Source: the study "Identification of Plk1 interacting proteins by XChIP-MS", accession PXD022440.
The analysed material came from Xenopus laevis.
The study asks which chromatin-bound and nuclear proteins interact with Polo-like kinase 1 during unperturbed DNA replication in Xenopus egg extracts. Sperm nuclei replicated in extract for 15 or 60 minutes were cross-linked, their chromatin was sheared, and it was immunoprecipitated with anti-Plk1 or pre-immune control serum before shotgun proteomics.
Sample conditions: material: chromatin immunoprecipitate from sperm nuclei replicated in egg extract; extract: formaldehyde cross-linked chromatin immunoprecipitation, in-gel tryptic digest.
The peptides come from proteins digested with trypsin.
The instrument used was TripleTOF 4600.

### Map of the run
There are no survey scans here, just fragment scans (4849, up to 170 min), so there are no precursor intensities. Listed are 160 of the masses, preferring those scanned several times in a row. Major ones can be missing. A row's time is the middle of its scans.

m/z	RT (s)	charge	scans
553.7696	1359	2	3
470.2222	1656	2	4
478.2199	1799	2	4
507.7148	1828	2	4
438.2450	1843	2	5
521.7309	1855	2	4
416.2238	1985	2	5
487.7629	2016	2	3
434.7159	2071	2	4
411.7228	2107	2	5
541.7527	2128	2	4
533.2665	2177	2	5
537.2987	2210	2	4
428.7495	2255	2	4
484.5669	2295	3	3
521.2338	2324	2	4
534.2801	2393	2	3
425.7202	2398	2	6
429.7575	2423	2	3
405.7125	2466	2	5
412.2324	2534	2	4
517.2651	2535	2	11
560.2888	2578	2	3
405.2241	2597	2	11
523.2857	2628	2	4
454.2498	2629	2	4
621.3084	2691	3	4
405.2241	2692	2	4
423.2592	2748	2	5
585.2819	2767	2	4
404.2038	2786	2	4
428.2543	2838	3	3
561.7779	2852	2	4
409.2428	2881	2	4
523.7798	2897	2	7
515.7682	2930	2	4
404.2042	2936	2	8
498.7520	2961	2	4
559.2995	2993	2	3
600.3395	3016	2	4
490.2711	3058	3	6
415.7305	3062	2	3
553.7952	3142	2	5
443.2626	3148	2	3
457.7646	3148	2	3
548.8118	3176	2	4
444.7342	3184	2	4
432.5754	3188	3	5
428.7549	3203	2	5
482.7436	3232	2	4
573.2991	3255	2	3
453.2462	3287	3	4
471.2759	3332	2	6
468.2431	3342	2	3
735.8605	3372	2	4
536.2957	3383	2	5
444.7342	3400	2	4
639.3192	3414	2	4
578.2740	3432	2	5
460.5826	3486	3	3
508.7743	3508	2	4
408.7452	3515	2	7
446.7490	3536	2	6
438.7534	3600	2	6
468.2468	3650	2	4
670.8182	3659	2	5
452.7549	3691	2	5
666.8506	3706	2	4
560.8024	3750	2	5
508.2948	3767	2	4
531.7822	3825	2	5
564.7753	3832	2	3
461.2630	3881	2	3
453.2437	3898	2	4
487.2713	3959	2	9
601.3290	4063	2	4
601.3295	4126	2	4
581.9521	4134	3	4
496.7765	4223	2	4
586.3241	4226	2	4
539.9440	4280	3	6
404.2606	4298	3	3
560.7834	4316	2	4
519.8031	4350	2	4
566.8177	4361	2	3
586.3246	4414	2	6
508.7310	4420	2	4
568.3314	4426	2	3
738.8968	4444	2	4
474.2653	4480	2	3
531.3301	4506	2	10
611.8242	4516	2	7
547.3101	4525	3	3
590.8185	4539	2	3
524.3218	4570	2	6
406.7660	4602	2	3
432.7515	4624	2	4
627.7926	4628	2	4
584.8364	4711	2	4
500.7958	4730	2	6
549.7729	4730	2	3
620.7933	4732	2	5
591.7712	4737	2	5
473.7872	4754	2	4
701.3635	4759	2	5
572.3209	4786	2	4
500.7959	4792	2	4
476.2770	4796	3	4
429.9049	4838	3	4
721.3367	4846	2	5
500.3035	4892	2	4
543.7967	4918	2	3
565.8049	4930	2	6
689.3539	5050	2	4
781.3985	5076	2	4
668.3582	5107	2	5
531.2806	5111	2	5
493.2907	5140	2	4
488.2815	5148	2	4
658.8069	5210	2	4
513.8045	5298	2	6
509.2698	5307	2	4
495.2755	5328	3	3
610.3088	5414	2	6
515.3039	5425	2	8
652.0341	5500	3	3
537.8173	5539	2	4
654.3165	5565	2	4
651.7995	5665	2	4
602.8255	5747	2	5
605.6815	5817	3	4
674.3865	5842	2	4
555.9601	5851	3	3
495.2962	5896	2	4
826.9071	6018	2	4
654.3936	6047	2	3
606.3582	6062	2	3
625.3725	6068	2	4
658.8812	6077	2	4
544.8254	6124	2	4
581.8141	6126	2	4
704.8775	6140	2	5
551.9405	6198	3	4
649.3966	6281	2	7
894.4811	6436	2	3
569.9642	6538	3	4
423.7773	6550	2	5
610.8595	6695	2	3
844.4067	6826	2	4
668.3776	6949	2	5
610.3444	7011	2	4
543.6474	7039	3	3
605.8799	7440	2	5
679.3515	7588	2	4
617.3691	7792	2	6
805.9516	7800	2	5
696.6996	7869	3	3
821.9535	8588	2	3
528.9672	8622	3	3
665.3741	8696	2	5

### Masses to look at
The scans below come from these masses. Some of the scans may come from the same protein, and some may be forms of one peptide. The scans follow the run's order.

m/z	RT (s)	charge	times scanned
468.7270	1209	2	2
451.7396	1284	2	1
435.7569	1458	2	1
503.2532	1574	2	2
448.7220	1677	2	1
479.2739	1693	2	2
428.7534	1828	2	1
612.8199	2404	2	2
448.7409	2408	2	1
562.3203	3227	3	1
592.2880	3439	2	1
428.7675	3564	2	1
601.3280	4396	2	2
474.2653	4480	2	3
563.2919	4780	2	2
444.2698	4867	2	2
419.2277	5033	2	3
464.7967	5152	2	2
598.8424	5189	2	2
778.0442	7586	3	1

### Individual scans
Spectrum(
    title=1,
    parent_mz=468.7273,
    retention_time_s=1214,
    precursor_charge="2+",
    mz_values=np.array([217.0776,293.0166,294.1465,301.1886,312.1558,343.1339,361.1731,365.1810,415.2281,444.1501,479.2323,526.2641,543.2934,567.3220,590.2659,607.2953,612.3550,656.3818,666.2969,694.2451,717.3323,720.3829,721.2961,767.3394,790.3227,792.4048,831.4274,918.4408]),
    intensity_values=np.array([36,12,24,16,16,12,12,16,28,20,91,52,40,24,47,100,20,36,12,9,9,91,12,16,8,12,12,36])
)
Proposed peptide: DTIQNAM[Oxidation]K (prob. 99%)
From: Vitellogenin B1 (vtg b1, Q7SZF6)
Ions assigned:
b2	217.0776
y2	294.1465
y3-CH4SO	301.1886
b3-H2O	312.1558
y3	365.1810
y4-CH4SO	415.2281
y4	479.2323
y5-CH4SO	543.2934
y5-NH3	590.2659
y5	607.2953
y6	720.3829

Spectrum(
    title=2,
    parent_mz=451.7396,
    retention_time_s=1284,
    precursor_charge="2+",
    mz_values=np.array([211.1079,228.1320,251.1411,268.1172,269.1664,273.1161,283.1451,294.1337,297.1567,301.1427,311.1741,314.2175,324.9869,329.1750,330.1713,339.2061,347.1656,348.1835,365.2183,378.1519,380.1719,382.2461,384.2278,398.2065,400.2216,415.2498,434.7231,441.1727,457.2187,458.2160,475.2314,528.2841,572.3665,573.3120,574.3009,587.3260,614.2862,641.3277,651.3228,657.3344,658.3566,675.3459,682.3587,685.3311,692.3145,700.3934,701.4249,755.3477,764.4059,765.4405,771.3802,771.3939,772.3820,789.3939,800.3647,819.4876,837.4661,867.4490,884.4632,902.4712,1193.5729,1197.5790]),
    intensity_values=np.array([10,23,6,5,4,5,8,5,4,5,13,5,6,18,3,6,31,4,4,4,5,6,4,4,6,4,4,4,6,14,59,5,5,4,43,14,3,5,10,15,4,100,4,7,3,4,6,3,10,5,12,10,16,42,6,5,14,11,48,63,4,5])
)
Proposed peptide: LNTVQGDR (prob. 99%)
From: Vitellogenin B1 (vtg b1, Q7SZF6)
Ions assigned:
b2-NH3	211.1079
b2	228.1320
y2-NH3	273.1161
b3-H2O	311.1741
y6-H2O++	329.1750
y3	347.1656
y4-H2O	457.2187
y4	475.2314
y5	574.3009
y6-H2O	657.3344
y6	675.3459
y7-H2O	771.3802
y7	789.3939
p	902.4712

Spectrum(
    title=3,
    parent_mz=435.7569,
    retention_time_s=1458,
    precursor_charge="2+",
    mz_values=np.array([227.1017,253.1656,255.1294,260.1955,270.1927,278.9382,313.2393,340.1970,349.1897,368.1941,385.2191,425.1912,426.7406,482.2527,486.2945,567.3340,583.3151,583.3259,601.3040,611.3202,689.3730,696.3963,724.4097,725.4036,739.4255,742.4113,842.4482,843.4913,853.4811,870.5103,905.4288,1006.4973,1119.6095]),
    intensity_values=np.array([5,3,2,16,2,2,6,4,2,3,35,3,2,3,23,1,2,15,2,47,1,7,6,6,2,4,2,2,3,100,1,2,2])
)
Proposed peptide: IRDPEIK (prob. 50%)
From: Vitellogenin B1 (vtg b1, Q7SZF6), if the peptide is right
Ions assigned:
internal PE	227.1017
b2-NH3	253.1656
y2	260.1955
b2	270.1927
b3-NH3	368.1941
b3	385.2191
y4	486.2945
y5-H2O	583.3151
a5	583.3259
b5	611.3202
b6	724.4097
p	870.5103

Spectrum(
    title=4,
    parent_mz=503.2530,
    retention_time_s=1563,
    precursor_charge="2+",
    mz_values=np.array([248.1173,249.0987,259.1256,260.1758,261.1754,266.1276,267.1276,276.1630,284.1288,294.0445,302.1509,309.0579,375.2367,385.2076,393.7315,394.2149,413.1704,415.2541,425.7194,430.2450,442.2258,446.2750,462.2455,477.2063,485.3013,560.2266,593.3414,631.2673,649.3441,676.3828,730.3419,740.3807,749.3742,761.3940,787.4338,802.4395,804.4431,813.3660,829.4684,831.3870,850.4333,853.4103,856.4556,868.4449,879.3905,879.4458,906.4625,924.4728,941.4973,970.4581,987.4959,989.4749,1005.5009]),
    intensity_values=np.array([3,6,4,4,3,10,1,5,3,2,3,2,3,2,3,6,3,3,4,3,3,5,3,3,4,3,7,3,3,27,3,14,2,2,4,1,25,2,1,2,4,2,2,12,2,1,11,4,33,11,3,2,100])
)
Proposed peptide: HQM[Oxidation]FAVTR (prob. 99%)
From: Vitellogenin B1 (vtg b1, Q7SZF6)
Ions assigned:
b2-H2O	248.1173
b2-NH3	249.0987
b2	266.1276
y2	276.1630
y3	375.2367
b3	413.1704
y7-H2O++	425.7194
y4	446.2750
b4	560.2266
y5	593.3414
b5	631.2673
y6-CH4SO	676.3828
b6	730.3419
y6	740.3807
y7-CH4SO	804.4431
b7-H2O	813.3660
b7	831.3870
y7-H2O	850.4333
y7	868.4449
p	1005.5009

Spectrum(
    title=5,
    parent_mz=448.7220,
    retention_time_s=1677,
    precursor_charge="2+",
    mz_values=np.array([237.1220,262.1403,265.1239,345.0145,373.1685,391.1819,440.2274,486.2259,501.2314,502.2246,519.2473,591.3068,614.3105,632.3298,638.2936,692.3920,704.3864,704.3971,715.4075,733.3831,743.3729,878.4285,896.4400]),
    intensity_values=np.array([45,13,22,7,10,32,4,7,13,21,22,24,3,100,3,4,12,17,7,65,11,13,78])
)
Proposed peptide: YTIQEDK (prob. 99%)
From: Vitellogenin B1 (vtg b1, Q7SZF6)
Ions assigned:
a2	237.1220
y2	262.1403
b2	265.1239
y3-H2O	373.1685
y3	391.1819
internal IQED	486.2259
y4-H2O	501.2314
y4-NH3	502.2246
y4	519.2473
y5-H2O	614.3105
y5	632.3298
y6	733.3831
p	896.4400

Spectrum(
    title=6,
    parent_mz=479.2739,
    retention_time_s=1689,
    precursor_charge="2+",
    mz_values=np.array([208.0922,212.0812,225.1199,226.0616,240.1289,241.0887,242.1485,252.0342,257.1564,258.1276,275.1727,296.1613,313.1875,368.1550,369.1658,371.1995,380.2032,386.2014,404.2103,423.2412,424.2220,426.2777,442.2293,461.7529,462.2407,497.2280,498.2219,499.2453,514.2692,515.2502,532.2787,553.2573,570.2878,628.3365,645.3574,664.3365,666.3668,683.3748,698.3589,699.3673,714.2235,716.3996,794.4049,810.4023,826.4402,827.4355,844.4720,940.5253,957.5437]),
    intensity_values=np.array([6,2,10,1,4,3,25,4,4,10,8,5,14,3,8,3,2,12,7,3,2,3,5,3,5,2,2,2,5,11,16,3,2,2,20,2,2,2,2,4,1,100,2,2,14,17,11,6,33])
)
Proposed peptide: LQAIQEQK (prob. 99%)
From: NADH dehydrogenase [ubiquinone] iron-sulfur protein 5 (ndufs5.L, Q7T0P5)
Ions assigned:
b2-NH3	225.1199
b2	242.1485
y4-NH3++	258.1276
y2	275.1727
b3-NH3	296.1613
b3	313.1875
y3-H2O	386.2014
y3	404.2103
b4	426.2777
internal AIQE	442.2293
y4-H2O	514.2692
y4-NH3	515.2502
y4	532.2787
y5-NH3	628.3365
y5	645.3574
b6	683.3748
y6-NH3	699.3673
y6	716.3996
b7-NH3	794.4049
y7-H2O	826.4402
y7-NH3	827.4355
p	957.5437

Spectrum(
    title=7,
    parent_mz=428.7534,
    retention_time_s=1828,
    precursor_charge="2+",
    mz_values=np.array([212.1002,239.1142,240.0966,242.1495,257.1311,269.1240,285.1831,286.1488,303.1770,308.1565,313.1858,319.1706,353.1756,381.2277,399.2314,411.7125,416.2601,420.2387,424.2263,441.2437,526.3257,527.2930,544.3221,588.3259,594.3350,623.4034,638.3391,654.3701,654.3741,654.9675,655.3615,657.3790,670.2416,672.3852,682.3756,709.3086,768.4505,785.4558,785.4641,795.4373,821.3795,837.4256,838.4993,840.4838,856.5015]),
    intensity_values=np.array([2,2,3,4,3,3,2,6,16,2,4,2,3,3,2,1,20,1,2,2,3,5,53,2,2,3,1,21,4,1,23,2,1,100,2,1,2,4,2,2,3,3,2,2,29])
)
Proposed peptide: ALQQLQR (prob. 99%)
From: Glutathione peroxidase (gpx7.S, Q5M784)
Ions assigned:
internal LQ	242.1495
y2-NH3	286.1488
y2	303.1770
b3	313.1858
y3-NH3	399.2314
y3	416.2601
p-NH3++	420.2387
b4-NH3	424.2263
b4	441.2437
y4-NH3	527.2930
y4	544.3221
y5-NH3	655.3615
y5	672.3852
b6	682.3756
y6	785.4641
p	856.5015

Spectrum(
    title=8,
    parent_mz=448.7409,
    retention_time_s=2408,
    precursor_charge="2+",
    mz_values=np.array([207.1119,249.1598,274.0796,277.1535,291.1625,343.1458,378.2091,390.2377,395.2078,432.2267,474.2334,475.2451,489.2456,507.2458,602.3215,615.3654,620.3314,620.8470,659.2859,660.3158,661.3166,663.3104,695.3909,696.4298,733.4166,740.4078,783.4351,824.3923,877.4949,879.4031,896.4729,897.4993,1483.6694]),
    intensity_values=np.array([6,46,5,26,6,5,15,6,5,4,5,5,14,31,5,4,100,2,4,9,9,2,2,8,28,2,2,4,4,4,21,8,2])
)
Proposed peptide: YLIESSGK (prob. 95%)
From: Glutathione peroxidase (gpx7.S, Q5M784)
Ions assigned:
a2	249.1598
b2	277.1535
y3	291.1625
b3	390.2377
y5	507.2458
y6-H2O	602.3215
y6	620.3314
y7	733.4166
p	896.4729

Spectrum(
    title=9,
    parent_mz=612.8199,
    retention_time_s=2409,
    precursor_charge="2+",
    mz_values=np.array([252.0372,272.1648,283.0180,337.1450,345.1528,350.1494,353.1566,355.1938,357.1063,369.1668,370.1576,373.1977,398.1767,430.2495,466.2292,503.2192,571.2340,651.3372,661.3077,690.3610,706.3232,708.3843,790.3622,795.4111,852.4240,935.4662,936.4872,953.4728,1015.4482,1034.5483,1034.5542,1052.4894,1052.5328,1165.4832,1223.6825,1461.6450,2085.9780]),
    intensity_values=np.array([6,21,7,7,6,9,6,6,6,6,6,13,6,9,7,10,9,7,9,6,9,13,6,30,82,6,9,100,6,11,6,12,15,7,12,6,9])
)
Proposed peptide: TAVTGSGANTAFK (prob. 90%)
From: Glutathione peroxidase (gpx7.S, Q5M784)
Ions assigned:
b3	272.1648
b4-H2O	355.1938
y6	651.3372
y7-H2O	690.3610
y8	795.4111
y9	852.4240
y10-H2O	935.4662
y10	953.4728
y11	1052.5328

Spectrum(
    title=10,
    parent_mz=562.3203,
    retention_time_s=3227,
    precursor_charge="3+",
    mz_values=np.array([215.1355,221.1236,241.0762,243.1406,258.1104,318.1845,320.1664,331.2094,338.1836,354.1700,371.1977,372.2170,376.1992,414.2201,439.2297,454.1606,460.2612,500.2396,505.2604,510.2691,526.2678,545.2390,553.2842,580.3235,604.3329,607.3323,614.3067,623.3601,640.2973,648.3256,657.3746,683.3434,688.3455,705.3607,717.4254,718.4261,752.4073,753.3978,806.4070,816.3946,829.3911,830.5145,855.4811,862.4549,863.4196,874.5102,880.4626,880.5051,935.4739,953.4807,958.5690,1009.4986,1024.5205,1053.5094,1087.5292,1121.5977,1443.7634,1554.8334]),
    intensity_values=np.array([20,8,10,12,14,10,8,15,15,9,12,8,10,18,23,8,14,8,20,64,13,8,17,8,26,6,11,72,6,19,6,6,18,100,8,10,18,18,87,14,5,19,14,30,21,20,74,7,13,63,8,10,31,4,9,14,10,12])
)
Proposed peptide: LQNKDQGALIVEASAK (prob. 90%)
From: Vitellogenin B1 (vtg b1, Q7SZF6)
Ions assigned:
b3-H2O	338.1836
y5	505.2604
y6	604.3329
y7	717.4254
y8	830.5145
y10	958.5690
y14	1443.7634
y15-NH3	1554.8334
Probable co-eluting peptide: LEQEIATYR/2 at m/z 561.80, with b3 371.1977, b4 500.2396, y4 510.2691, y5 623.3601, y7 880.4626, y8 1009.4986

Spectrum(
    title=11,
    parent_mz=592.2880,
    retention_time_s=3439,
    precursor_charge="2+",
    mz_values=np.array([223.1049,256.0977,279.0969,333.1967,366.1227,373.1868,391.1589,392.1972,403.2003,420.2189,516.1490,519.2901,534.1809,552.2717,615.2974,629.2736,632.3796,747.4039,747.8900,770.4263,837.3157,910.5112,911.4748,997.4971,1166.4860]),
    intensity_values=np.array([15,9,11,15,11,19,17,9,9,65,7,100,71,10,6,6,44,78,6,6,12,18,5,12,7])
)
Proposed peptide: EGSYDIVSGTR (prob. 99%)
From: Dolichol-phosphate mannosyltransferase subunit 1 (LOC414689, Q6NTW4)
Ions assigned:
b3-H2O	256.0977
internal YD	279.0969
y4-NH3	403.2003
y4	420.2189
y5	519.2901
b5-H2O	534.1809
y6	632.3796
y7	747.4039
y9	997.4971

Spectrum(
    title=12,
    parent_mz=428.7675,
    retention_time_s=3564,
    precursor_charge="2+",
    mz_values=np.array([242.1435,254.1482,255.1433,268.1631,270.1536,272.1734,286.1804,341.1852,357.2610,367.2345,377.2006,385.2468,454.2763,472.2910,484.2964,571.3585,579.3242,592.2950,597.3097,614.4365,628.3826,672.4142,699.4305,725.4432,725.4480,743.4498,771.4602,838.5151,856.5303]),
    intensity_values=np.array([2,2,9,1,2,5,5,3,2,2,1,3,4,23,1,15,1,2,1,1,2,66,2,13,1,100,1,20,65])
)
Proposed peptide: LTAVVTPR (prob. 70%)
Ions assigned:
y2-NH3	255.1433
y2	272.1734
b3	286.1804
b4-H2O	367.2345
b4	385.2468
y4-H2O	454.2763
y4	472.2910
y5	571.3585
y7-H2O	725.4432
y7	743.4498
p	856.5303

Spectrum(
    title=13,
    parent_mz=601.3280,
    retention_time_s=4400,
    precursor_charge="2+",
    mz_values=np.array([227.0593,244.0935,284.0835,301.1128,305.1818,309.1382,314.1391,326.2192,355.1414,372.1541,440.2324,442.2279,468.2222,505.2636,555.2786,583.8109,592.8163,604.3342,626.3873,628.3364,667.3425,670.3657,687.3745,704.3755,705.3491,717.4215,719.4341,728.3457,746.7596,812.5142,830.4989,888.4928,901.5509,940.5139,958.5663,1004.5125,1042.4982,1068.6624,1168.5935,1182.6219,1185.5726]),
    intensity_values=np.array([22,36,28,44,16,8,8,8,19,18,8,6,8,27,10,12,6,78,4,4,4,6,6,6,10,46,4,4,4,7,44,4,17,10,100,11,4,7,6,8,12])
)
Relative to scan 10, the neutral mass is about 483.30 Da lighter. The peaks in common include that scan's y5, y6, y7, y8 and y10.
Proposed peptide: DQGALIVEASAK (prob. 99%)
From: Vitellogenin B1 (vtg b1, Q7SZF6)
Ions assigned:
b2	244.0935
b3-NH3	284.0835
b3	301.1128
y3	305.1818
b4	372.1541
y5	505.2636
p-NH3++	592.8163
y6	604.3342
y7	717.4215
y8	830.4989
y9	901.5509
y10	958.5663

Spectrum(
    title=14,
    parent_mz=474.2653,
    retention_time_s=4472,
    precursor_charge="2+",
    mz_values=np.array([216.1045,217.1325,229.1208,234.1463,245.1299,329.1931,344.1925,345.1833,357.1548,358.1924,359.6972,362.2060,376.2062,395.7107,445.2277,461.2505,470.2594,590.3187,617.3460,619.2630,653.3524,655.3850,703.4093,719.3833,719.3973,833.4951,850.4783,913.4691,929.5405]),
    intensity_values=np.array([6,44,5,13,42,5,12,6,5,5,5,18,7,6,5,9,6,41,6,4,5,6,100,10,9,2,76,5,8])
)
Proposed peptide: PFIDIQSK (prob. 99%)
From: NADH dehydrogenase [ubiquinone] iron-sulfur protein 5 (ndufs5.L, Q7T0P5)
Ions assigned:
a2	217.1325
internal ID	229.1208
y2	234.1463
b2	245.1299
y3-H2O	344.1925
y3-NH3	345.1833
y3	362.2060
y5	590.3187
y6	703.4093
y7	850.4783

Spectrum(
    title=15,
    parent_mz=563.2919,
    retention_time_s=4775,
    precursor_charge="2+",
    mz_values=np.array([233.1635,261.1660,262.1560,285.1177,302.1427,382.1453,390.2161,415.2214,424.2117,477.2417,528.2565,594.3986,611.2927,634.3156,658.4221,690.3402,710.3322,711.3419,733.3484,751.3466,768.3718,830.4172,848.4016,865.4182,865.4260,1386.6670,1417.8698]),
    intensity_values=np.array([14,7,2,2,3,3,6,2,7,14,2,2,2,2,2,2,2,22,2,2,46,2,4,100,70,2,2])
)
Proposed peptide: FLPGFSSGASR (prob. 99%)
From: Vitellogenin B1 (vtg b1, Q7SZF6)
Ions assigned:
a2	233.1635
b2	261.1660
y2	262.1560
y4	390.2161
y9-H2O++	424.2117
y5	477.2417
y7	711.3419
y8-NH3	751.3466
y8	768.3718
y9-NH3	848.4016
y9	865.4182

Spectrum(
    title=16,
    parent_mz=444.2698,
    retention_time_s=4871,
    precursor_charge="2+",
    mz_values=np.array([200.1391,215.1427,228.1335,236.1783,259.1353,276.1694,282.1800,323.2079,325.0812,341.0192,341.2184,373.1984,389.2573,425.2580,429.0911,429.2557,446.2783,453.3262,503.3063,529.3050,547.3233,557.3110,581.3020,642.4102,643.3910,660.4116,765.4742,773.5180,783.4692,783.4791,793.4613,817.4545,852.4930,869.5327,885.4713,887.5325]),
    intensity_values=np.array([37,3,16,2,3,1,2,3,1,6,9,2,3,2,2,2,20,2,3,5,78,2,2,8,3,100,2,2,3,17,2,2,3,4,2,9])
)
Proposed peptide: NLLTGLTR (prob. 99%)
From: Large ribosomal subunit protein bL17m (mrpl17.S, Q6DKL9)
Ions assigned:
a2	200.1391
internal LT	215.1427
b2	228.1335
y2	276.1694
b3-H2O	323.2079
b3	341.2184
y3	389.2573
y4-NH3	429.2557
y4	446.2783
y5-H2O	529.3050
y5	547.3233
y6-H2O	642.4102
y6-NH3	643.3910
y6	660.4116

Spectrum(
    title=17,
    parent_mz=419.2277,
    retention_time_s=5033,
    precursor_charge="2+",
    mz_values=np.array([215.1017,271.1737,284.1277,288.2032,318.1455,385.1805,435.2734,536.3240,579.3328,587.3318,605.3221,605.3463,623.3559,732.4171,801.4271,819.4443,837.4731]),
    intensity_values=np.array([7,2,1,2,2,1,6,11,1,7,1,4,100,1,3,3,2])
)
Proposed peptide: DVSTFLR (prob. 99%)
From: Cytochrome c1, heme protein, mitochondrial (cyc1.L, Q7ZX80)
Ions assigned:
b2	215.1017
y2-NH3	271.1737
b3-H2O	284.1277
y2	288.2032
y3	435.2734
y4	536.3240
y5-H2O	605.3463
y5	623.3559

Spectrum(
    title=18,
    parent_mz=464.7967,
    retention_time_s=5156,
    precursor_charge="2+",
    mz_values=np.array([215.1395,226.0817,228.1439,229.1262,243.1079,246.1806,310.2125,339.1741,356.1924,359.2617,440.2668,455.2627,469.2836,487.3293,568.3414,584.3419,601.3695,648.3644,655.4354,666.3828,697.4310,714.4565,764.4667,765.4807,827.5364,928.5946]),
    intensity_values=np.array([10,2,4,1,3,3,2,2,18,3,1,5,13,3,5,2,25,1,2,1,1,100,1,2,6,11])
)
Proposed peptide: TLLNQLVK (prob. 99%)
From: Large ribosomal subunit protein bL17m (mrpl17.S, Q6DKL9)
Ions assigned:
b2	215.1395
internal NQ	243.1079
y2	246.1806
b3-H2O	310.2125
internal LNQ	356.1924
y3	359.2617
internal NQLV	455.2627
y4	487.3293
y5-NH3	584.3419
y5	601.3695
b6-NH3	666.3828
y6-NH3	697.4310
y6	714.4565
b7-H2O	764.4667
y7	827.5364

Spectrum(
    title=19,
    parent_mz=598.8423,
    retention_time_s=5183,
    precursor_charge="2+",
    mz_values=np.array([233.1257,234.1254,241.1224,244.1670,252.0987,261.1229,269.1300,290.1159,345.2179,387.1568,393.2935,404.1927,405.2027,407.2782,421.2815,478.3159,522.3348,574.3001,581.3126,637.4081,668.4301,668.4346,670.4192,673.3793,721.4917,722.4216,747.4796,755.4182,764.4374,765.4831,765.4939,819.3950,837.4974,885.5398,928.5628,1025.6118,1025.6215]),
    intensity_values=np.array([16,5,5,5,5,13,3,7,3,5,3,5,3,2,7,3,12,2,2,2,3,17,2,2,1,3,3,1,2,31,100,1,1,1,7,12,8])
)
Proposed peptide: GNPYPPLITPK (prob. 99%)
From: Large ribosomal subunit protein bL17m (mrpl17.S, Q6DKL9)
Ions assigned:
y2	244.1670
b3-NH3	252.0987
b3	269.1300
y3	345.2179
internal PPLI	421.2815
internal PPLIT	522.3348
y6	668.4346
y7-H2O	747.4796
y7	765.4831
y8	928.5628
y9	1025.6118

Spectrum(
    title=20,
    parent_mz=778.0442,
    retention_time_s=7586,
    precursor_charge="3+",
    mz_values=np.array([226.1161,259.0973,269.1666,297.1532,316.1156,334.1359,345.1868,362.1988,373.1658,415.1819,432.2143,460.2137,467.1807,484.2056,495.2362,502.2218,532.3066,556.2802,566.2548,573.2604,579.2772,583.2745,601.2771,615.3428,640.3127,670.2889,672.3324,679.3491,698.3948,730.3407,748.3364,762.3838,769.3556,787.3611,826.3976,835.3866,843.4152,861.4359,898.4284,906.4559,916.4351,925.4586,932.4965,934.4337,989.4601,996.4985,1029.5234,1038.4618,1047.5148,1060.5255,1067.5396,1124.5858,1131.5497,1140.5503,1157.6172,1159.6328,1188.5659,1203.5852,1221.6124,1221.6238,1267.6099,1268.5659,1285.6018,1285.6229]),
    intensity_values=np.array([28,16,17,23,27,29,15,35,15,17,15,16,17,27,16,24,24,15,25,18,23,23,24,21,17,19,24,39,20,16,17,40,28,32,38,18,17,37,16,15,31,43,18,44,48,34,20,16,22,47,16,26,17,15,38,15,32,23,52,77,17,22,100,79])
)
Proposed peptide: SVGEEVGEFLPGAAYM[Oxidation]M[Oxidation]GLNTK (prob. 99%)
From: Vitellogenin B1 (vtg b1, Q7SZF6)
Ions assigned:
b3-H2O	226.1161
internal GEE	316.1156
y3	362.1988
b4	373.1658
b5-H2O	484.2056
y8++	495.2362
b5	502.2218
y5	532.3066
y10++	566.2548
b6-H2O	583.2745
b6	601.2771
y6	679.3491
y7-CH4SO	762.3838
b8-H2O	769.3556
b8	787.3611
y7	826.3976
b9	934.4337
y8	989.4601
b10	1047.5148
y11	1188.5659
y12-H2O	1267.6099
y12-NH3	1268.5659
y12	1285.6018

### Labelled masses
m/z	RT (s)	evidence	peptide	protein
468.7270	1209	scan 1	DTIQNAM[Oxidation]K	vtg b1
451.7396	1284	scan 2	LNTVQGDR	vtg b1
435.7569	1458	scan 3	IRDPEIK (uncertain)	vtg b1, if the peptide is right
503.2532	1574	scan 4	HQM[Oxidation]FAVTR	vtg b1
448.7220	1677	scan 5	YTIQEDK	vtg b1
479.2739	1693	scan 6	LQAIQEQK	ndufs5.L
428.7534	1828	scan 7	ALQQLQR	gpx7.S
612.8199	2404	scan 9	TAVTGSGANTAFK	gpx7.S
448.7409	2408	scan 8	YLIESSGK	gpx7.S
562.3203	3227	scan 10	LQNKDQGALIVEASAK	vtg b1
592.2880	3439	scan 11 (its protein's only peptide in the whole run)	EGSYDIVSGTR	Dolichol-phosphate mannosyltransferase subunit 1 (Q6NTW4) (rests on one peptide)
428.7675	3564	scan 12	LTAVVTPR (uncertain)	-
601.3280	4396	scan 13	DQGALIVEASAK	vtg b1
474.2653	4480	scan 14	PFIDIQSK	ndufs5.L
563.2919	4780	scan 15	FLPGFSSGASR	vtg b1
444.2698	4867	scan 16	NLLTGLTR	mrpl17.S
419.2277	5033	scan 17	DVSTFLR	cyc1.L
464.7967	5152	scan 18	TLLNQLVK	mrpl17.S
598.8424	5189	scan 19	GNPYPPLITPK	mrpl17.S
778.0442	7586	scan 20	SVGEEVGEFLPGAAYM[Oxidation]M[Oxidation]GLNTK	vtg b1

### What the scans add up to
- Scans 1, 2, 4, 5, 10, 13, 15 and 20: 8 peptides of Vitellogenin B1 (vtg b1, Q7SZF6). These scans cover residues 166-172, 224-239, 499-509, 748-755, 913-920, 1005-1012 and 1450-1471 of its 1817 residues. Scan 3 may belong here too.
- Scans 6 and 14: 2 peptides of NADH dehydrogenase [ubiquinone] iron-sulfur protein 5 (ndufs5.L, Q7T0P5). These scans cover residues 2-9 and 76-83 of its 104 residues.
- Scans 7, 8 and 9: 3 peptides of Glutathione peroxidase (gpx7.S, Q5M784). These scans cover residues 63-69 and 115-135 of its 184 residues.
- Scans 16, 18 and 19: 3 peptides of Large ribosomal subunit protein bL17m (mrpl17.S, Q6DKL9). These scans cover residues 31-38, 128-138 and 144-151 of its 168 residues.